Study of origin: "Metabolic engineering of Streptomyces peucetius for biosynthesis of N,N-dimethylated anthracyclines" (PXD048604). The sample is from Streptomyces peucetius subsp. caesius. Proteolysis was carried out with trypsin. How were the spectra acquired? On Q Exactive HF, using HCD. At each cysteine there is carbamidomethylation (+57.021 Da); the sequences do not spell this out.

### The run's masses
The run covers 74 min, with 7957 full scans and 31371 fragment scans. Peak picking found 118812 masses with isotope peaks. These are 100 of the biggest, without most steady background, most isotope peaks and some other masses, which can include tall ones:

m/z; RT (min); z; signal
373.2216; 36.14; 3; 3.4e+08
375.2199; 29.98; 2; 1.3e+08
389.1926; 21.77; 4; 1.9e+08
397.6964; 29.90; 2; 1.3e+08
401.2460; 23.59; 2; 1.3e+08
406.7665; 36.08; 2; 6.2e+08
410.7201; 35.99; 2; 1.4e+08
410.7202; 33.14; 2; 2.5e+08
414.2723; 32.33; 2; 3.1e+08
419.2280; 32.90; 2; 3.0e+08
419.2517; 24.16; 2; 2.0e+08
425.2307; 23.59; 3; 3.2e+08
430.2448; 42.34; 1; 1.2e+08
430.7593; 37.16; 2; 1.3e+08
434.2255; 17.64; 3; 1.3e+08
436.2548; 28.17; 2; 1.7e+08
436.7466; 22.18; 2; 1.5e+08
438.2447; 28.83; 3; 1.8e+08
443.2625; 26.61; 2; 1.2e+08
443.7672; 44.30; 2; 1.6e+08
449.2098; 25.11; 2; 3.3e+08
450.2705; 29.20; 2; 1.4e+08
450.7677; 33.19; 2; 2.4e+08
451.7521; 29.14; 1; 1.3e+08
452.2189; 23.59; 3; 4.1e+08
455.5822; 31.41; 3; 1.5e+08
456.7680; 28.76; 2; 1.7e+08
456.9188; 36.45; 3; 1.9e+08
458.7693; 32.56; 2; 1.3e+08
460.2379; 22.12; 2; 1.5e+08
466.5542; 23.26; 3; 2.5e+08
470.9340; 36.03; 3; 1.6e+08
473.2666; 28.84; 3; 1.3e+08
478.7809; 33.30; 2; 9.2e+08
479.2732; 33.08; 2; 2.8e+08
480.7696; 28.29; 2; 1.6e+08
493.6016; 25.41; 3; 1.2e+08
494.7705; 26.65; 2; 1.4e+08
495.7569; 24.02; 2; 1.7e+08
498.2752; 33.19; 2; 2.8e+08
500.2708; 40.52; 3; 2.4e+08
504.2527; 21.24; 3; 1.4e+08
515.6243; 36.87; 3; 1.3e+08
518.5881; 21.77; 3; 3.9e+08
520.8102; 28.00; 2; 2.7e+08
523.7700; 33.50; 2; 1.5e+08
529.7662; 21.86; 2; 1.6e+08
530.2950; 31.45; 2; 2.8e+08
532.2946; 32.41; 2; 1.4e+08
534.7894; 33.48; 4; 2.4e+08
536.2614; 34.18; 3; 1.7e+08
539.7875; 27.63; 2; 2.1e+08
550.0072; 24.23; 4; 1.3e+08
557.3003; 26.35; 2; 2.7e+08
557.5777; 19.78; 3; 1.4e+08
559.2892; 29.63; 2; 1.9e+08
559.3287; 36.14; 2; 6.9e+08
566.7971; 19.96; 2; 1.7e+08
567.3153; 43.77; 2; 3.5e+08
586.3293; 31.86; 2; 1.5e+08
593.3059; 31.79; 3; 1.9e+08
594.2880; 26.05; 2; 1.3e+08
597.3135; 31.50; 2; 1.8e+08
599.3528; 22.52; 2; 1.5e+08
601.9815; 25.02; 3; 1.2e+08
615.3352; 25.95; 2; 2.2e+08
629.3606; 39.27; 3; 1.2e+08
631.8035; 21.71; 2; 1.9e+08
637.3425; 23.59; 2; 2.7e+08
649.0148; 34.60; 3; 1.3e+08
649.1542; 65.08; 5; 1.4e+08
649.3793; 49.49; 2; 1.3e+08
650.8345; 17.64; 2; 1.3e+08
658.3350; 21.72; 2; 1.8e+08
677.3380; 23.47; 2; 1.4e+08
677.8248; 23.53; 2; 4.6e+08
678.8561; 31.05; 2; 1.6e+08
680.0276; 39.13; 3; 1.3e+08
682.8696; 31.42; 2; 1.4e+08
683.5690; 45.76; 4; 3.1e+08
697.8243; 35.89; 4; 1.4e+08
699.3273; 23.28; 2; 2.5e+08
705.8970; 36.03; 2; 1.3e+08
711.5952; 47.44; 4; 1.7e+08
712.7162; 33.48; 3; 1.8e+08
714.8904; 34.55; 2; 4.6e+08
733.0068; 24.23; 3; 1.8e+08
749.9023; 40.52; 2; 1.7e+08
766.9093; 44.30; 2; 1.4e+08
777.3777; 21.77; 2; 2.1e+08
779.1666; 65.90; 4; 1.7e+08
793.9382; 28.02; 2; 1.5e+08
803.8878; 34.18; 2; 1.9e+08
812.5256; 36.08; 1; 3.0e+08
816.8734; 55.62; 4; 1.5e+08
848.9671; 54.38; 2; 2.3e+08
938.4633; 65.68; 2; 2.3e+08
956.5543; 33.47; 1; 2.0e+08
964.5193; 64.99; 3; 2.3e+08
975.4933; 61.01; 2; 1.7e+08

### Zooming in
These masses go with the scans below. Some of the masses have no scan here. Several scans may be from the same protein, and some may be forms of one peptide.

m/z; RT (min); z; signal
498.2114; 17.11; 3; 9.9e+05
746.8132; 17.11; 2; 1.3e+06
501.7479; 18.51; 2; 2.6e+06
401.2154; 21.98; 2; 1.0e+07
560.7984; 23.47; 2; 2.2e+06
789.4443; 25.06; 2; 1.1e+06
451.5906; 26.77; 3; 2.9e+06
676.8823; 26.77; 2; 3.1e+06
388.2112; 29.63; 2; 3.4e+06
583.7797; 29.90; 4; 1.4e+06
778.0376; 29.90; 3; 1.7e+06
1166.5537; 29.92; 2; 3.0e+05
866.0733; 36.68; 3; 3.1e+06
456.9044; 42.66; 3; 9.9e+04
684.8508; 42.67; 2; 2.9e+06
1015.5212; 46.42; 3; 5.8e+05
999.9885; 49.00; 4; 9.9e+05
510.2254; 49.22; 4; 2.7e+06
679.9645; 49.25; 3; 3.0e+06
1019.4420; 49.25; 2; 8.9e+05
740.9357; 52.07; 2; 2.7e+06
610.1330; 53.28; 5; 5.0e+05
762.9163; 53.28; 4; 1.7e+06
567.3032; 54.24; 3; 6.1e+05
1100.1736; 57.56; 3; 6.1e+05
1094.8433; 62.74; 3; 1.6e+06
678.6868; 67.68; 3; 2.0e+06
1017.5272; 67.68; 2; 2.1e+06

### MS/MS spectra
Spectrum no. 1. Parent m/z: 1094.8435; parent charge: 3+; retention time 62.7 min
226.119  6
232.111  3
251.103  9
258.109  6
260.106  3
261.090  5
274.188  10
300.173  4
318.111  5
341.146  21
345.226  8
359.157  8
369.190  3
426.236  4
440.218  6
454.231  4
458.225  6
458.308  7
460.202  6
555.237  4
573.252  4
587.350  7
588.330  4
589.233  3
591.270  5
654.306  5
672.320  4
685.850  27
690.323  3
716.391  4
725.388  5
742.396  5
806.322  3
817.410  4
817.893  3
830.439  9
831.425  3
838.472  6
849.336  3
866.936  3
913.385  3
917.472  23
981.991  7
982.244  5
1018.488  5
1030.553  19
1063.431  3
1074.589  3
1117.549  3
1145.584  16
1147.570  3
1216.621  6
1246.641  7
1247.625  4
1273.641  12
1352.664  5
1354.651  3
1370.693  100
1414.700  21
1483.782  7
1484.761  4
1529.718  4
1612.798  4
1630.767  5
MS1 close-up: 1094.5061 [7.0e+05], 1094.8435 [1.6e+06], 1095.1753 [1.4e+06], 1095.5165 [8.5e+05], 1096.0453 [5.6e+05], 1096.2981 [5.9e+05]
Assignment: STSTVDVDEFEAAEGMELPGADLSNEELAVR at M+1
Conf.: 0.99
Assigned peaks: 226.12 [PGA internal] | 258.11 [b3-H2O] | 261.09 [ME internal] | 274.19 [y2] | 318.11 [EGM internal] | 341.15 [PGAD internal] | 345.23 [y3] | 359.16 [b4-H2O] | 454.23 [PGADL internal] | 458.23 [b5-H2O] | 458.31 [y4] | 573.25 [b6-H2O] | 587.35 [y5] | 591.27 [b6] | 672.32 [b7-H2O] | 685.85 [y13++] | 690.32 [b7] | 716.39 [y6] | 742.40 [y14++] | 830.44 [y7] | 917.47 [y8] | 1030.55 [y9] | 1145.58 [y10] | 1216.62 [y11] | 1273.64 [y12] | 1370.69 [y13] | 1483.78 [y14]

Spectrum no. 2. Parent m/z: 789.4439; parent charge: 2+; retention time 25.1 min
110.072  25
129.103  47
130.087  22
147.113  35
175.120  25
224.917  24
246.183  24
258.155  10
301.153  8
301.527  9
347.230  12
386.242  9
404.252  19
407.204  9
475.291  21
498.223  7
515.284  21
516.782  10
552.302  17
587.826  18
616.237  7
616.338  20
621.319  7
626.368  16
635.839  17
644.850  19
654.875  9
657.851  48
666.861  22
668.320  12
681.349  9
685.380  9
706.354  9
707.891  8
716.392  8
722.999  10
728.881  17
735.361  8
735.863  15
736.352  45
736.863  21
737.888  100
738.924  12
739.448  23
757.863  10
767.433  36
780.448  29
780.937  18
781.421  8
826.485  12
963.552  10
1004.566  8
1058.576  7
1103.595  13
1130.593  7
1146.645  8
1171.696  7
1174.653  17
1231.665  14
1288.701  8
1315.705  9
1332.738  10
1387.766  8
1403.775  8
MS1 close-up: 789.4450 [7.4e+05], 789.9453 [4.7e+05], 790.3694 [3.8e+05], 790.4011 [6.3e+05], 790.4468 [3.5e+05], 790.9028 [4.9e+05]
Assignment: TPAHIRENLAAGTVK
Conf.: 0.99
Assigned peaks: 110.07 [imm H] | 129.10 [y1-H2O] | 130.09 [y1-NH3] | 147.11 [y1] | 246.18 [y2] | 301.15 [AAGT internal] | 347.23 [y3] | 386.24 [y4-H2O] | 404.25 [y4] | 407.20 [b4] | 475.29 [y5] | 516.78 [b9++] | 552.30 [b10++] | 587.83 [b11++] | 616.34 [b12++] | 654.88 [y12++] | 657.85 [b13-H2O++] | 666.86 [b13++] | 716.39 [b14++] | 738.92 [y14++] | 780.45 [prec-H2O++] | 780.94 [prec-NH3++] | 1058.58 [y10] | 1103.60 [b10] | 1146.65 [a11] | 1171.70 [y11] | 1174.65 [b11] | 1231.67 [b12]

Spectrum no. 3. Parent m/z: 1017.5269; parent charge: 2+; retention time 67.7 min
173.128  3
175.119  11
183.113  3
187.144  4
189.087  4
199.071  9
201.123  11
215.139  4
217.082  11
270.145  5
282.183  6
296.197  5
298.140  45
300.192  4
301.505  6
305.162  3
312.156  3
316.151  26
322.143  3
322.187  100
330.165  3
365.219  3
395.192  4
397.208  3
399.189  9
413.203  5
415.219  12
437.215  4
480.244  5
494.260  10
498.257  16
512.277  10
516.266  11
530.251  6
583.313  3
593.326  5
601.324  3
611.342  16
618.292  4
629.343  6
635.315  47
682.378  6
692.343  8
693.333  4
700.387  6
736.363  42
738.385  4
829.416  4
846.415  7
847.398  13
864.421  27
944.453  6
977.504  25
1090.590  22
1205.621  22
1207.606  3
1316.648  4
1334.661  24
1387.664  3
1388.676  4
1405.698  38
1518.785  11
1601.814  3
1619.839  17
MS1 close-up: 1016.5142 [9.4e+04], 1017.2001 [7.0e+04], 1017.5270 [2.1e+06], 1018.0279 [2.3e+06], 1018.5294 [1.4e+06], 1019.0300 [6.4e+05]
Assignment: DTVVTLAEDLLQTPTDFR
Conf.: 0.99
Assigned peaks: 173.13 [TV-CO internal] | 175.12 [y1] | 183.11 [TV-H2O internal] | 187.14 [TL-CO internal] | 189.09 [a2] | 199.07 [b2-H2O] | 201.12 [TV internal] | 215.14 [TL internal] | 217.08 [b2] | 282.18 [TVV-H2O internal] | 298.14 [b3-H2O] | 300.19 [TVV internal] | 305.16 [y2-NH3] | 316.15 [b3] | 322.19 [y2] | 397.21 [b4-H2O] | 415.22 [b4] | 437.22 [y3] | 498.26 [b5-H2O] | 516.27 [b5] | 611.34 [b6-H2O] | 618.29 [y5-NH3] | 635.32 [y5] | 682.38 [b7-H2O] | 700.39 [b7] | 736.36 [y6] | 846.42 [y7-H2O] | 847.40 [y7-NH3] | 864.42 [y7] | 944.45 [b9] | 977.50 [y8] | 1090.59 [y9] | 1205.62 [y10] | 1316.65 [y11-H2O] | 1334.66 [y11] | 1388.68 [y12-NH3] | 1405.70 [y12] | 1518.79 [y13] | 1601.81 [y14-H2O] | 1619.84 [y14]

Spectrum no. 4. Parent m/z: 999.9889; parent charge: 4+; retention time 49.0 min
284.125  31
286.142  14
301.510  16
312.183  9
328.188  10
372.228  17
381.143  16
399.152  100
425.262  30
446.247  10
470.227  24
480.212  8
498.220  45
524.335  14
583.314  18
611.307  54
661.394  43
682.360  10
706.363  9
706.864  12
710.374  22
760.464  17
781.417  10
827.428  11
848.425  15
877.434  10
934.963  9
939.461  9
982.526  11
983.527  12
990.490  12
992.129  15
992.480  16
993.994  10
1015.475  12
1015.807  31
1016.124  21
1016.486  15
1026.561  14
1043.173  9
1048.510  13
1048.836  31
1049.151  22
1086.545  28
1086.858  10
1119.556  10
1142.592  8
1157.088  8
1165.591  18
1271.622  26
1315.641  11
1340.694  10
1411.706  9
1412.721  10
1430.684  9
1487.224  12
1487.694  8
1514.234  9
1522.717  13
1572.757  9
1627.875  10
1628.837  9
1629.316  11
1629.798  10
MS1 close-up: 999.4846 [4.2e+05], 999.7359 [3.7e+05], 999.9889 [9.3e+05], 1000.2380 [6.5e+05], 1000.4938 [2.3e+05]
Assignment: AAVPDADVLVADDNSPDGTGKFADEIAAQDEHVHVLHR at M+2
Conf.: 0.85
Assigned peaks: 284.13 [PDA internal] | 286.14 [ADV internal] | 312.18 [y2] | 328.19 [DVL internal] | 399.15 [PDAD internal] | 425.26 [y3] | 498.22 [PDADV internal] | 524.34 [y4] | 611.31 [PDADVL internal] | 661.39 [y5] | 706.36 [y12++] | 706.86 [y12++ M+1] | 760.46 [y6] | 827.43 [y14++] | 993.99 [y17++] | 1015.48 [y28+++] | 1015.81 [y28+++ M+1] | 1026.56 [y8] | 1048.51 [y29+++] | 1048.84 [y29+++ M+1] | 1086.55 [y19++] | 1119.56 [b12-H2O] | 1157.09 [y21-NH3++] | 1165.59 [y21++] | 1271.62 [y23++] | 1340.69 [y11] | 1411.71 [y12] | 1412.72 [y12 M+1] | 1522.72 [y28++]

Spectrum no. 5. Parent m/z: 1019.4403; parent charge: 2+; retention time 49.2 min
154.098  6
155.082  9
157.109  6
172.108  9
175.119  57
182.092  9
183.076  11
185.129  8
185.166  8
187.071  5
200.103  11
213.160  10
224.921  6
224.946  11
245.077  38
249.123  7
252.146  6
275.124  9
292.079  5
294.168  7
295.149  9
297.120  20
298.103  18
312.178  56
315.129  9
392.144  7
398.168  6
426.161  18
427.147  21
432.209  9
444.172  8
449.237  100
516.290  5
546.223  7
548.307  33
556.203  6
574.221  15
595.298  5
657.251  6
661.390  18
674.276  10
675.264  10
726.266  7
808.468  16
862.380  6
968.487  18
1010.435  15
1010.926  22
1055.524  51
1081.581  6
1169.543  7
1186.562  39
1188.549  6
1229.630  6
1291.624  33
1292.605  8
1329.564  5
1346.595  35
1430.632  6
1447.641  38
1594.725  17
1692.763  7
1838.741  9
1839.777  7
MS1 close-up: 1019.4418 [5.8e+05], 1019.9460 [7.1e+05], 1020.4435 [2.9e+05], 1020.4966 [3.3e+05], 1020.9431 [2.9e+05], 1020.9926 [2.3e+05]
Assignment: QADEFTCMSCFLVHHR
Conf.: 0.99
Assigned peaks: 157.11 [y1-H2O] | 172.11 [a2] | 175.12 [y1] | 182.09 [b2-H2O] | 183.08 [b2-NH3] | 185.17 [LV-CO internal] | 187.07 [AD internal] | 200.10 [b2] | 213.16 [LV internal] | 245.08 [DE internal] | 249.12 [FT internal] | 275.12 [HH internal] | 292.08 [CM internal] | 294.17 [y2-H2O] | 295.15 [y2-NH3] | 297.12 [b3-H2O] | 298.10 [b3-NH3] | 312.18 [y2] | 315.13 [b3] | 392.14 [DEF internal] | 426.16 [b4-H2O] | 427.15 [b4-NH3] | 432.21 [y3-NH3] | 444.17 [b4] | 449.24 [y3] | 548.31 [y4] | 574.22 [b5-NH3] | 661.39 [y5] | 674.28 [b6-H2O] | 675.26 [b6-NH3] | 862.38 [y13++] | 968.49 [y7] | 1010.44 [prec-H2O++] | 1010.93 [prec-NH3++] | 1055.52 [y8] | 1169.54 [y9-NH3] | 1186.56 [y9] | 1329.56 [y10-NH3] | 1346.60 [y10] | 1447.64 [y11]

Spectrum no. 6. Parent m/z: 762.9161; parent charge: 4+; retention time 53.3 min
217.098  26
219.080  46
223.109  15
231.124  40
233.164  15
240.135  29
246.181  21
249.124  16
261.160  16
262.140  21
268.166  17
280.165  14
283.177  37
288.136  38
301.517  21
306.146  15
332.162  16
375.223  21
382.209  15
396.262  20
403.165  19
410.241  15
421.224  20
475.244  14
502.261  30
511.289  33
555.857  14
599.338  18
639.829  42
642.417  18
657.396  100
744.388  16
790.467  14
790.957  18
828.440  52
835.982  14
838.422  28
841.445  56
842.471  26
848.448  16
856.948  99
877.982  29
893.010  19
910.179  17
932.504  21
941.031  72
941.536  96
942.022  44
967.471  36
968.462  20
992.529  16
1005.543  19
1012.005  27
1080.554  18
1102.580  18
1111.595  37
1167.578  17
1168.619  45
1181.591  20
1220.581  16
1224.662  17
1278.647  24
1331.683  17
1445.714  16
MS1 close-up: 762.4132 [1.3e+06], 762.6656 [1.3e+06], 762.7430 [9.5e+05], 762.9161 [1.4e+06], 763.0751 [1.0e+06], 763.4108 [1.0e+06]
Assignment: SMTTFLVEKEPGFGEVRPGLTIPGKIDK at M+2
Conf.: 0.90
Assigned peaks: 219.08 [b2] | 262.14 [y2] | 375.22 [y3] | 403.17 [b4-H2O] | 657.40 [y6] | 790.47 [y15++] | 932.50 [y18-NH3++] | 941.03 [y18++] | 941.54 [y18++ M+1] | 1005.54 [y19++]

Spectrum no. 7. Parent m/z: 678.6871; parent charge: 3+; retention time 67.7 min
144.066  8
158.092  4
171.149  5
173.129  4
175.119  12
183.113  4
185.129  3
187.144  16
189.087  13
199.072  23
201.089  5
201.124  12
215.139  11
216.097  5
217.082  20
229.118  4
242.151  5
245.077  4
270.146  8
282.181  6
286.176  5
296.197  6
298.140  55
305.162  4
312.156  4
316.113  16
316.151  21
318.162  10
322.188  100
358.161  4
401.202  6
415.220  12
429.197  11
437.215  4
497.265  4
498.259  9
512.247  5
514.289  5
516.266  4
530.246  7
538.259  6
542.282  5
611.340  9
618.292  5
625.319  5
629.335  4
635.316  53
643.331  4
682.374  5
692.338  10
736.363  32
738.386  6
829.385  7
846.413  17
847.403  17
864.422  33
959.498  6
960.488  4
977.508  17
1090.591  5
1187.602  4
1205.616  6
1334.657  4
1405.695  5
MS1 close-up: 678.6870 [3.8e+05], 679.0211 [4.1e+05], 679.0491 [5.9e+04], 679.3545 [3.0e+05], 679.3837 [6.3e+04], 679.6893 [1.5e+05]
The same neutral mass as scan 3, at another charge and at about the same time. The peaks in common include that scan's y5, y6, y7, y8, y9, y10, y11 and y12.
Assignment: DTVVTLAEDLLQTPTDFR
Conf.: 0.99
Assigned peaks: 158.09 [y1-NH3] | 173.13 [TV-CO internal] | 175.12 [y1] | 183.11 [TV-H2O internal] | 185.13 [LA internal] | 187.14 [TL-CO internal] | 189.09 [a2] | 199.07 [b2-H2O] | 201.09 [AE internal] | 201.12 [TV internal] | 215.14 [TL internal] | 217.08 [b2] | 229.12 [DL internal] | 242.15 [LQ internal] | 245.08 [ED internal] | 286.18 [TLA internal] | 298.14 [b3-H2O] | 305.16 [y2-NH3] | 316.11 [AED internal] | 316.15 [b3] | 318.16 [y5++] | 322.19 [y2] | 358.16 [EDL internal] | 415.22 [b4] | 429.20 [LAED internal] | 437.22 [y3] | 498.26 [b5-H2O] | 516.27 [b5] | 538.26 [y4] | 611.34 [b6-H2O] | 618.29 [y5-NH3] | 635.32 [y5] | 682.37 [b7-H2O] | 736.36 [y6] | 846.41 [y7-H2O] | 847.40 [y7-NH3] | 864.42 [y7] | 959.50 [y8-H2O] | 960.49 [y8-NH3] | 977.51 [y8] | 1090.59 [y9] | 1187.60 [y10-H2O] | 1205.62 [y10] | 1334.66 [y11] | 1405.70 [y12]

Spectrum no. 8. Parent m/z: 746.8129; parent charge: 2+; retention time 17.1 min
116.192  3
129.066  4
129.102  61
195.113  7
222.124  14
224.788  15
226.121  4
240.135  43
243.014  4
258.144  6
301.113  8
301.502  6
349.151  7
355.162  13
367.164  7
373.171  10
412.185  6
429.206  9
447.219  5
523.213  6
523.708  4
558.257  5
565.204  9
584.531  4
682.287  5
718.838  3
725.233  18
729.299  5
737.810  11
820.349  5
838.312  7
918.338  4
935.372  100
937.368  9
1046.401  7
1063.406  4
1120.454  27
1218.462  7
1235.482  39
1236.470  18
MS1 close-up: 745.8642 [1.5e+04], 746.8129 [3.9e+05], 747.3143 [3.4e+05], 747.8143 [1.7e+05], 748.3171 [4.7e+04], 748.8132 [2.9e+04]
Assignment: EKN[+0.9840]GQPICRDCD
Conf.: 0.99
Assigned peaks: 226.12 [QP internal] | 240.14 [b2-H2O] | 258.14 [b2] | 301.11 [N[+0.9840]GQ internal] | 355.16 [b3-H2O] | 373.17 [b3] | 412.19 [b4-H2O] | 429.21 [KN[+0.9840]GQ internal] | 523.21 [y8-H2O++] | 523.71 [y8-NH3++] | 558.26 [b5] | 565.20 [y4] | 682.29 [y11++] | 725.23 [y5] | 737.81 [prec-H2O++] | 838.31 [y6] | 918.34 [y7-NH3] | 935.37 [y7] | 1046.40 [y8-NH3] | 1120.45 [y9] | 1218.46 [y10-NH3] | 1235.48 [y10]

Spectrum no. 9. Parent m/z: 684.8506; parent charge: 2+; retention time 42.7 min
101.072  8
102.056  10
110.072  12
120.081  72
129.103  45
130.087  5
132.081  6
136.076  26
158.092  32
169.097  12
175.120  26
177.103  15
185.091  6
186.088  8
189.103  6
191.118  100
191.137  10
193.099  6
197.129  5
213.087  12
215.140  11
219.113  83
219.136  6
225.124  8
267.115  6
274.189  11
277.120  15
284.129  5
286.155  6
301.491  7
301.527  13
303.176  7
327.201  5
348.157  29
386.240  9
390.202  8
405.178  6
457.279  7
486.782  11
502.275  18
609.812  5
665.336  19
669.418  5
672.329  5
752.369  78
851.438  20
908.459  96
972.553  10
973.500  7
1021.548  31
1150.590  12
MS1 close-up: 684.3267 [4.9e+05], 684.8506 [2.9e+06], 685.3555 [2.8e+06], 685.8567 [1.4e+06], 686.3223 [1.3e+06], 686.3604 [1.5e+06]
Assignment: AFELGVSYAQQR
Conf.: 0.99
Assigned peaks: 101.07 [imm Q] | 102.06 [imm E] | 120.08 [imm F] | 136.08 [imm Y] | 158.09 [y1-NH3] | 175.12 [y1] | 191.12 [a2] | 219.11 [b2] | 277.12 [FE internal] | 286.16 [y2-NH3] | 303.18 [y2] | 348.16 [b3] | 390.20 [FEL internal] | 502.28 [y4] | 665.34 [y5] | 752.37 [y6] | 851.44 [y7] | 908.46 [y8] | 1021.55 [y9] | 1150.59 [y10]

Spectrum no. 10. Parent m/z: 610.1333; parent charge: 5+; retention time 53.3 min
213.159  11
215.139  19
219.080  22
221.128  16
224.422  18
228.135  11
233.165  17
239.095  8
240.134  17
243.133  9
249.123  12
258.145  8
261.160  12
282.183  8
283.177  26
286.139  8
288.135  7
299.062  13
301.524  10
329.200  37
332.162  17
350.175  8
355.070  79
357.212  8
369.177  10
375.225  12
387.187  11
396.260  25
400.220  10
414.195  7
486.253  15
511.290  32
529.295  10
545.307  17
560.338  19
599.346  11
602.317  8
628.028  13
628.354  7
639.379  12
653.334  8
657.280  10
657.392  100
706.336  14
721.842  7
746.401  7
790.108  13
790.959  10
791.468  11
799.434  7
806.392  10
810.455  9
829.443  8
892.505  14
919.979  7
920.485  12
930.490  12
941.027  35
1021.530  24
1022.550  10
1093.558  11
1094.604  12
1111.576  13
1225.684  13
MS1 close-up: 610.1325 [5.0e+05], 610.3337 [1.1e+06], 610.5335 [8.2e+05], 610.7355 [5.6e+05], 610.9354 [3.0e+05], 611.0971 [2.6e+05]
Assignment: SMTTFLVEKEPGFGEVRPGLTIPGKIDK
Conf.: 0.60
Assigned peaks: 219.08 [b2] | 283.18 [PGK internal] | 286.14 [GEV internal] | 329.20 [y6++] | 357.21 [y3-H2O] | 369.18 [EKE-H2O internal] | 375.23 [y3] | 387.19 [EKE internal] | 396.26 [IPGK internal] | 486.25 [VEKE internal] | 511.29 [PGKID internal] | 560.34 [y5] | 639.38 [y6-H2O] | 657.39 [y6] | 892.51 [y17++] | 941.03 [y18++]

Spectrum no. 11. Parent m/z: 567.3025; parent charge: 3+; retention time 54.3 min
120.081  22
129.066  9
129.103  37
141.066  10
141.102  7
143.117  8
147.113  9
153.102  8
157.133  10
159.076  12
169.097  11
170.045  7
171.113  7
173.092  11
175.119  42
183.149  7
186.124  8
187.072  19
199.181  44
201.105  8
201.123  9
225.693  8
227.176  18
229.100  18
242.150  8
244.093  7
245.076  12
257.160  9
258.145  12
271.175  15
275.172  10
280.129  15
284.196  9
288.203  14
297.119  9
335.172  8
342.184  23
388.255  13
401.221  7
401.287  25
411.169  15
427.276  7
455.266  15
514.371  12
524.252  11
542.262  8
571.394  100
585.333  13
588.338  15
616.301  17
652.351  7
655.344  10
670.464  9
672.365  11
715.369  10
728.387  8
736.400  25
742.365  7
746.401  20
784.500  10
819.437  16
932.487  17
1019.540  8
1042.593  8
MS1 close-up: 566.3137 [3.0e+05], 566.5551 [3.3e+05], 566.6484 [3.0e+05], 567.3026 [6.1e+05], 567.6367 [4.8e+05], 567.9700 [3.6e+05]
Assignment: EAPMLLIGEGTAEIQK
Conf.: 0.99
Assigned peaks: 129.10 [y1-H2O] | 147.11 [y1] | 173.09 [a2] | 257.16 [y2-H2O] | 258.15 [y2-NH3] | 275.17 [y2] | 280.13 [b3-H2O] | 388.26 [y3] | 411.17 [b4-H2O] | 524.25 [b5-H2O] | 542.26 [b5] | 588.34 [y5] | 655.34 [b6] | 672.37 [y6-NH3] | 728.39 [y7-H2O] | 746.40 [y7] | 932.49 [y9]
Further peaks fit a co-eluting peptide: LLDEGQAGENVGLLLR (3+), giving 175.12 [y1] | 227.18 [b2] | 288.20 [y2] | 401.29 [y3] | 514.37 [y4] | 571.39 [y5] | 670.46 [y6] | 784.50 [y7]

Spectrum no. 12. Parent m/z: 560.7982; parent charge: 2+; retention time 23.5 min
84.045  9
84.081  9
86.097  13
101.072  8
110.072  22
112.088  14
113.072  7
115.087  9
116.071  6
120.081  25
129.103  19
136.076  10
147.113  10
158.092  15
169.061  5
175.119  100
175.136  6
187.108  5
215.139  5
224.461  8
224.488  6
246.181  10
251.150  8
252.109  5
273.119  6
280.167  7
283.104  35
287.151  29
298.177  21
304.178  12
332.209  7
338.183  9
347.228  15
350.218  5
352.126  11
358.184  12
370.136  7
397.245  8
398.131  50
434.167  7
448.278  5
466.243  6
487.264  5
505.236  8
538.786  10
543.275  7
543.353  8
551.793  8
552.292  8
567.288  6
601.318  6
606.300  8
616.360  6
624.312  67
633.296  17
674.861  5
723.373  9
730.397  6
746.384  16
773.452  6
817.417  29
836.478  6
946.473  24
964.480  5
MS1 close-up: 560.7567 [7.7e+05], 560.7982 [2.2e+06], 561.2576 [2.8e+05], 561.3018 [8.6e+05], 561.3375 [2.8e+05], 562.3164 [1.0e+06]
Assignment: FRALGAGGTDR
Conf.: 0.99
Assigned peaks: 86.10 [imm L/I] | 112.09 [imm R-NH3] | 120.08 [imm F] | 158.09 [y1-NH3] | 175.12 [y1] | 273.12 [y2-NH3] | 287.15 [b2-NH3] | 304.18 [b2] | 358.18 [b3-NH3] | 487.26 [y10++] | 505.24 [y5] | 551.79 [prec-H2O++] | 552.29 [prec-NH3++] | 616.36 [b6] | 633.30 [y7] | 730.40 [b8] | 746.38 [y8] | 817.42 [y9] | 946.47 [b10]

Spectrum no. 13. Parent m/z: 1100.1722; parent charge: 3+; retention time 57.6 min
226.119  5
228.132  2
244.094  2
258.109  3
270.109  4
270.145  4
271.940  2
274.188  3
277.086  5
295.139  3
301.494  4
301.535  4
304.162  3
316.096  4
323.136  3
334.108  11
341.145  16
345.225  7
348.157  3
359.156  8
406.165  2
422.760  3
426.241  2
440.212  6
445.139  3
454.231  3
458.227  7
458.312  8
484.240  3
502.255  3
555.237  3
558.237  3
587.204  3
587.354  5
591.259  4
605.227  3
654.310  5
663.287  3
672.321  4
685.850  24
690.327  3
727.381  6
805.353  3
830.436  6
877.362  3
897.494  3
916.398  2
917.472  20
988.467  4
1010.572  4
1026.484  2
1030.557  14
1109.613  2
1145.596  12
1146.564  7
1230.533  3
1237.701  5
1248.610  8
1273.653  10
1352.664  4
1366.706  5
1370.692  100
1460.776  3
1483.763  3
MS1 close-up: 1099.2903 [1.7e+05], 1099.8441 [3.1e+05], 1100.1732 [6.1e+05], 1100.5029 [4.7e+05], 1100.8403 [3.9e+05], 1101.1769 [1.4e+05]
Assignment: STSTVDVDEFEAAEGM[+15.9949]ELPGADLSNEELAVR at M+1
Conf.: 0.90
Assigned peaks: 226.12 [PGA internal] | 244.09 [NE internal] | 258.11 [b3-H2O] | 274.19 [y2] | 277.09 [M[+15.9949]E internal] | 316.10 [EGM[+15.9949]-H2O internal] | 334.11 [EGM[+15.9949] internal] | 341.15 [PGAD internal] | 345.23 [y3] | 348.16 [FEA internal] | 359.16 [b4-H2O] | 454.23 [PGADL internal] | 458.23 [b5-H2O] | 458.31 [y4] | 587.35 [y5] | 591.26 [b6] | 672.32 [b7-H2O] | 685.85 [y13++] | 690.33 [b7] | 805.35 [b8] | 830.44 [y7] | 916.40 [b9-H2O] | 917.47 [y8] | 1030.56 [y9] | 1145.60 [y10] | 1273.65 [y12] | 1352.66 [y13-H2O] | 1370.69 [y13] | 1483.76 [y14]

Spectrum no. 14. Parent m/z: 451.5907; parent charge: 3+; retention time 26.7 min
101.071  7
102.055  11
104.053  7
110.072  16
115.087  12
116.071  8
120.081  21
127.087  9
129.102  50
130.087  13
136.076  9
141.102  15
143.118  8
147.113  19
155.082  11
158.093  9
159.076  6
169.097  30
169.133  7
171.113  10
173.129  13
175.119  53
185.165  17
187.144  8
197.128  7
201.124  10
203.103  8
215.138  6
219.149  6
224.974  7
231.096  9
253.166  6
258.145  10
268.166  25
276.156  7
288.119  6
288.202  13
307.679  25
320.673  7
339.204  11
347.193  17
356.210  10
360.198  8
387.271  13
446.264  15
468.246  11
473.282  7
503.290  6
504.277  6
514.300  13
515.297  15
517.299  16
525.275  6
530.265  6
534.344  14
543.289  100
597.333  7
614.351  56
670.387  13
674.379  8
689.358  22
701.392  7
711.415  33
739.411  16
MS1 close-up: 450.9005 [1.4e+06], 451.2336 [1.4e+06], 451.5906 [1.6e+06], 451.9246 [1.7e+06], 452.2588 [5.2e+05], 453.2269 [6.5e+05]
Assignment: LRESGPVPAVAEK
Conf.: 0.99
Assigned peaks: 102.06 [imm E] | 127.09 [b2-NH3++] | 129.10 [y1-H2O] | 130.09 [y1-NH3] | 147.11 [y1] | 253.17 [b2-NH3] | 258.15 [y2-H2O] | 268.17 [VPA internal] | 276.16 [y2] | 307.68 [y6++] | 320.67 [b6++] | 339.20 [PAVA internal] | 347.19 [y3] | 446.26 [y4] | 468.25 [PAVAE internal] | 515.30 [a5] | 517.30 [y5] | 525.28 [b5-H2O] | 543.29 [b5] | 614.35 [y6] | 711.42 [a7] | 739.41 [b7]

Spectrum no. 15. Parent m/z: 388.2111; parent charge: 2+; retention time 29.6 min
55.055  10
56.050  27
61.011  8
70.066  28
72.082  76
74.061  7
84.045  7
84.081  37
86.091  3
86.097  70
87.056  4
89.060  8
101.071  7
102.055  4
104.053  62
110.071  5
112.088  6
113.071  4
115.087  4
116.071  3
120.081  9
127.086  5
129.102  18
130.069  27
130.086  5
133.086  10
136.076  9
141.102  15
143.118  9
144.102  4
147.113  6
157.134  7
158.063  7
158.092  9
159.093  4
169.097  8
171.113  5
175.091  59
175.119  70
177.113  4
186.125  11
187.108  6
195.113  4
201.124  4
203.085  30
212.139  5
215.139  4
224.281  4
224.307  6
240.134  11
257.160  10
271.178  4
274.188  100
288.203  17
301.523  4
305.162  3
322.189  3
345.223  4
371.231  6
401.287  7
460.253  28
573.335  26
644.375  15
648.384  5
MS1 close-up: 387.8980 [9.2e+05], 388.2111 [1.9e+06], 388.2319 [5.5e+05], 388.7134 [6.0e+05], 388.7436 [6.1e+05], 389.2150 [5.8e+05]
Assignment: MALGEVR
Conf.: 0.80
Assigned peaks: 72.08 [imm V] | 84.05 [imm E-H2O] | 86.10 [imm L/I] | 102.06 [imm E] | 104.05 [imm M] | 112.09 [imm R-NH3] | 143.12 [LG-CO internal] | 158.09 [y1-NH3] | 171.11 [LG internal] | 175.09 [a2] | 175.12 [y1] | 203.09 [b2] | 257.16 [y2-NH3] | 274.19 [y2] | 460.25 [y4] | 573.34 [y5] | 644.38 [y6]

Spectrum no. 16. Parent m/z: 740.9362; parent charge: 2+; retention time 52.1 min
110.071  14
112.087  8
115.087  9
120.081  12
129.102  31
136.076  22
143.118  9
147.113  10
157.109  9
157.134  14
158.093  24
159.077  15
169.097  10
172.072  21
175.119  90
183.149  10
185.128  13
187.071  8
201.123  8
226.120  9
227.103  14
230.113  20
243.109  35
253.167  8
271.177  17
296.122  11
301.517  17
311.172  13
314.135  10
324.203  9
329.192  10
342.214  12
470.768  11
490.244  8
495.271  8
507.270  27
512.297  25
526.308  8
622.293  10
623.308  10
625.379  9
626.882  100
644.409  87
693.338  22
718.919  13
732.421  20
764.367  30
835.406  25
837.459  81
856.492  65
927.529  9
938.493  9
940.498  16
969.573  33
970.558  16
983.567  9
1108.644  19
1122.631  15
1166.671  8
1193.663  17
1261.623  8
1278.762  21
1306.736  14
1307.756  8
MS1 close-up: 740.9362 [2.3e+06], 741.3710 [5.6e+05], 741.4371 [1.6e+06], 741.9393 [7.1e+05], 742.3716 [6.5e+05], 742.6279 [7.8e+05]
Assignment: GNALRLPDTLAALR
Conf.: 0.99
Assigned peaks: 112.09 [imm R-NH3] | 157.11 [y1-H2O] | 157.13 [AL-CO internal] | 158.09 [y1-NH3] | 172.07 [b2] | 175.12 [y1] | 185.13 [AL internal] | 243.11 [b3] | 271.18 [y2-NH3] | 296.12 [PDT-H2O internal] | 314.14 [PDT internal] | 342.21 [y3-NH3] | 495.27 [b5-NH3] | 512.30 [b5] | 625.38 [b6] | 644.41 [y6] | 732.42 [prec-NH3++] | 837.46 [b8] | 856.49 [y8] | 969.57 [y9] | 1108.64 [y10-NH3] | 1122.63 [b11] | 1193.66 [b12] | 1278.76 [a13] | 1306.74 [b13]

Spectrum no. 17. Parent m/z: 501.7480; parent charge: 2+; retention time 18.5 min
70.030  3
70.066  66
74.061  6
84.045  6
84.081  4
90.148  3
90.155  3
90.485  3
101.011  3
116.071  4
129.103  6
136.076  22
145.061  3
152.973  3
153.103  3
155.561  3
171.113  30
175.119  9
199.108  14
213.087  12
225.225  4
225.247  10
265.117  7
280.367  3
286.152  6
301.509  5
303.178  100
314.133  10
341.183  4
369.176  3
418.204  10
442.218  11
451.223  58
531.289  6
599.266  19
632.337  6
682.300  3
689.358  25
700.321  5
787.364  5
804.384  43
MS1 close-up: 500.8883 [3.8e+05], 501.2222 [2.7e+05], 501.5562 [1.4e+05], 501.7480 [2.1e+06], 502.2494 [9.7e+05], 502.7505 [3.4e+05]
Assignment: TPN[+0.9840]GTIDQR
Conf.: 0.99
Assigned peaks: 70.07 [imm P] | 74.06 [a1] | 84.05 [imm Q-NH3] | 171.11 [a2] | 175.12 [y1] | 199.11 [b2] | 213.09 [PN[+0.9840] internal] | 286.15 [y2-NH3] | 303.18 [y2] | 314.13 [b3] | 418.20 [y3] | 442.22 [y8-H2O++] | 451.22 [y8++] | 531.29 [y4] | 599.27 [PN[+0.9840]GTID internal] | 632.34 [y5] | 682.30 [b7-H2O] | 689.36 [y6] | 700.32 [b7] | 787.36 [y7-NH3] | 804.38 [y7]

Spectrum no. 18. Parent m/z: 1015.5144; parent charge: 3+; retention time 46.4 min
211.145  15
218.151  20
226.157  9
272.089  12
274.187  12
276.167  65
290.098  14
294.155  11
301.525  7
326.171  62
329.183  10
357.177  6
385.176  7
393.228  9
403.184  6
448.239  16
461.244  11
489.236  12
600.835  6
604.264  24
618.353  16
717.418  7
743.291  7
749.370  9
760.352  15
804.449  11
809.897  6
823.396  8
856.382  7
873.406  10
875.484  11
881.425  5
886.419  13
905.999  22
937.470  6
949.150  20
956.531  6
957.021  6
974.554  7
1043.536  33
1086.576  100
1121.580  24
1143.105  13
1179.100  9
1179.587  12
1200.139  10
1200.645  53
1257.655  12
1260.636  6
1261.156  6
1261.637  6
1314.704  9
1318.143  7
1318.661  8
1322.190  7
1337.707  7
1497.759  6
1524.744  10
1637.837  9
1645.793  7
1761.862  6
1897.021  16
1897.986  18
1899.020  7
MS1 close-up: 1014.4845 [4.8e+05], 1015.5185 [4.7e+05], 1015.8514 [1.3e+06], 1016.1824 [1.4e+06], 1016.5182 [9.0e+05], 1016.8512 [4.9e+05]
Assignment: SDSLQDNLPYTPTAARPIGGGTTAVVADTR
Conf.: 0.90
Assigned peaks: 272.09 [b3-H2O] | 276.17 [y2] | 290.10 [b3] | 329.18 [SLQ internal] | 357.18 [LQD internal] | 385.18 [b4-H2O] | 403.18 [b4] | 743.29 [b7-NH3] | 856.38 [b8-NH3] | 873.41 [b8] | 906.00 [y19++] | 956.53 [y20++] | 1086.58 [y22++] | 1143.11 [y23++] | 1200.14 [y24++] | 1257.66 [y25++] | 1314.70 [y14] | 1318.66 [b27-H2O++]

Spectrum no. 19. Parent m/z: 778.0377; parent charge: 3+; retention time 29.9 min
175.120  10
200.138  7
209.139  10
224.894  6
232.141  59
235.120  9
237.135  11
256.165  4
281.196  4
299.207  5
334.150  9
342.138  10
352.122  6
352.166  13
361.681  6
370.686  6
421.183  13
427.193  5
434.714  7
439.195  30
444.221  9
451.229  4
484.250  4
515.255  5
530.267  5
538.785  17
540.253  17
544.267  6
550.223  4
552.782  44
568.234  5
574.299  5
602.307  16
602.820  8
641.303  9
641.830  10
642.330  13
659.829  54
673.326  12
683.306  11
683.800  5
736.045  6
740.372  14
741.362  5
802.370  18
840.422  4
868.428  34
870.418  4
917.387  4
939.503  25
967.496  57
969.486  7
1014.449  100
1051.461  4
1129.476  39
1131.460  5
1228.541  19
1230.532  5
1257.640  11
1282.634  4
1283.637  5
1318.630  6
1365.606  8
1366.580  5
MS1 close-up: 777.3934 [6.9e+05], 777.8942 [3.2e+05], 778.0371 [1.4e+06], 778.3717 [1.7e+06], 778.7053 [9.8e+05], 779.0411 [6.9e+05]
Assignment: RGGPGDTVQVHVDPDEASAPDGR
Conf.: 0.99
Assigned peaks: 175.12 [y1] | 209.14 [VH-CO internal] | 232.14 [y2] | 237.14 [VH internal] | 361.68 [b8-H2O++] | 370.69 [b8++] | 427.19 [y4-NH3] | 434.71 [b9++] | 444.22 [y4] | 451.23 [VHVD internal] | 484.25 [b10++] | 515.26 [y5] | 540.25 [b6] | 544.27 [b11-NH3++] | 552.78 [b11++] | 602.31 [b12++] | 641.30 [b7] | 659.83 [b13++] | 673.33 [y7] | 683.31 [y13++] | 740.37 [b8] | 802.37 [y8] | 868.43 [b9] | 917.39 [y9] | 939.50 [a10] | 967.50 [b10] | 1014.45 [y10] | 1129.48 [y11] | 1228.54 [y12] | 1365.61 [y13]

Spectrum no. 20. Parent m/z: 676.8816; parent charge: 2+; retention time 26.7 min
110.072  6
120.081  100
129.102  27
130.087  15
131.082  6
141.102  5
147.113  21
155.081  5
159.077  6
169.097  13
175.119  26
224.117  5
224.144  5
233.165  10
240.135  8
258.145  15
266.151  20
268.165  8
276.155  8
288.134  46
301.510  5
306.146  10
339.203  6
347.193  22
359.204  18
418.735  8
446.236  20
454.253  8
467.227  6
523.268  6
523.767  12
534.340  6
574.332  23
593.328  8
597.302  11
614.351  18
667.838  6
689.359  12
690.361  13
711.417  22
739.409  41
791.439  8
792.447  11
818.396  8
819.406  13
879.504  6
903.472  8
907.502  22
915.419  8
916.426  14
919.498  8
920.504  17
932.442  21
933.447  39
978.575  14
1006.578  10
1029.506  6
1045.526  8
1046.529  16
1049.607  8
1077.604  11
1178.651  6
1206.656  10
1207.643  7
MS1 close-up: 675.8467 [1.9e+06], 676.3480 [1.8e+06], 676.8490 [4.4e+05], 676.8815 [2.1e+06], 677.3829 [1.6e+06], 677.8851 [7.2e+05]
The same neutral mass as scan 14, at another charge and at about the same time. Recurring here: scan 14's b7, y1, y2, y3 and y6.
Assignment: LRESGPVPAVAEK
Conf.: 0.99
Assigned peaks: 129.10 [y1-H2O] | 130.09 [y1-NH3] | 147.11 [y1] | 258.15 [y2-H2O] | 268.17 [VPA internal] | 276.16 [y2] | 339.20 [PAVA internal] | 347.19 [y3] | 418.74 [b8++] | 454.25 [b9++] | 614.35 [y6] | 711.42 [a7] | 739.41 [b7] | 879.50 [a9] | 907.50 [b9] | 1049.61 [a11] | 1077.60 [b11] | 1178.65 [a12] | 1206.66 [b12]

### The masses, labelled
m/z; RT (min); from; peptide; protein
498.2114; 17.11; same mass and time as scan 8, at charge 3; EKN[+0.9840]GQPICRDCD; DUF4193 domain-containing protein (A0ABY6IGF3)
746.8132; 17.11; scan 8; EKN[+0.9840]GQPICRDCD; DUF4193 domain-containing protein (A0ABY6IGF3)
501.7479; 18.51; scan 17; TPN[+0.9840]GTIDQR; -
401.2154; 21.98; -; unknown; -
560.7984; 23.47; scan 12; FRALGAGGTDR; -
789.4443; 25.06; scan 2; TPAHIRENLAAGTVK; -
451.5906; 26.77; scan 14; LRESGPVPAVAEK; -
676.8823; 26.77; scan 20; LRESGPVPAVAEK; -
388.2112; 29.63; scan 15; MALGEVR (uncertain); Acyl-CoA dehydrogenase family protein (A0ABY6IES5), if the peptide is right
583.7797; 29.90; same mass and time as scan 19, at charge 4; RGGPGDTVQVHVDPDEASAPDGR; -
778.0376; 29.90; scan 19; RGGPGDTVQVHVDPDEASAPDGR; -
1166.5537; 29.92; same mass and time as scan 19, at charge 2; RGGPGDTVQVHVDPDEASAPDGR; -
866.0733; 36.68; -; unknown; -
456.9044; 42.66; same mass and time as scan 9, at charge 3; AFELGVSYAQQR; Acyl-CoA dehydrogenase family protein (A0ABY6IES5)
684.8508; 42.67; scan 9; AFELGVSYAQQR; Acyl-CoA dehydrogenase family protein (A0ABY6IES5)
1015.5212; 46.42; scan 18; SDSLQDNLPYTPTAARPIGGGTTAVVADTR; -
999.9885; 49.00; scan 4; AAVPDADVLVADDNSPDGTGKFADEIAAQDEHVHVLHR at M+2; -
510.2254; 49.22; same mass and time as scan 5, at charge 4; QADEFTCMSCFLVHHR; DUF4193 domain-containing protein (A0ABY6IGF3)
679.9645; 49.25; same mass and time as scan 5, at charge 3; QADEFTCMSCFLVHHR; DUF4193 domain-containing protein (A0ABY6IGF3)
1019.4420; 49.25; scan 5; QADEFTCMSCFLVHHR; DUF4193 domain-containing protein (A0ABY6IGF3)
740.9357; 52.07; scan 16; GNALRLPDTLAALR; -
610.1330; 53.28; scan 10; SMTTFLVEKEPGFGEVRPGLTIPGKIDK (uncertain); Acyl-CoA dehydrogenase family protein (A0ABY6IES5), if the peptide is right
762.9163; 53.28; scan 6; SMTTFLVEKEPGFGEVRPGLTIPGKIDK at M+2; Acyl-CoA dehydrogenase family protein (A0ABY6IES5)
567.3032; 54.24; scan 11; EAPMLLIGEGTAEIQK; Acyl-CoA dehydrogenase family protein (A0ABY6IES5)
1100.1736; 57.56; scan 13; STSTVDVDEFEAAEGM[+15.9949]ELPGADLSNEELAVR at M+1; DUF4193 domain-containing protein (A0ABY6IGF3)
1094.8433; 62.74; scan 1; STSTVDVDEFEAAEGMELPGADLSNEELAVR at M+1; DUF4193 domain-containing protein (A0ABY6IGF3)
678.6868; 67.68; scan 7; DTVVTLAEDLLQTPTDFR; -
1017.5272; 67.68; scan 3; DTVVTLAEDLLQTPTDFR; -

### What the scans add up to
- Scans 1, 5, 8 and 13: 3 peptides of DUF4193 domain-containing protein (OGH68_27990, A0ABY6IGF3). These scans cover residues 31-61, 66-81 and 87-98 of its 98 residues.
- Scans 6, 9 and 11: 3 peptides of Acyl-CoA dehydrogenase family protein (OGH68_31125, A0ABY6IES5). These scans cover residues 189-216, 273-284 and 371-386 of its 401 residues. Scans 10 and 15 may belong here too.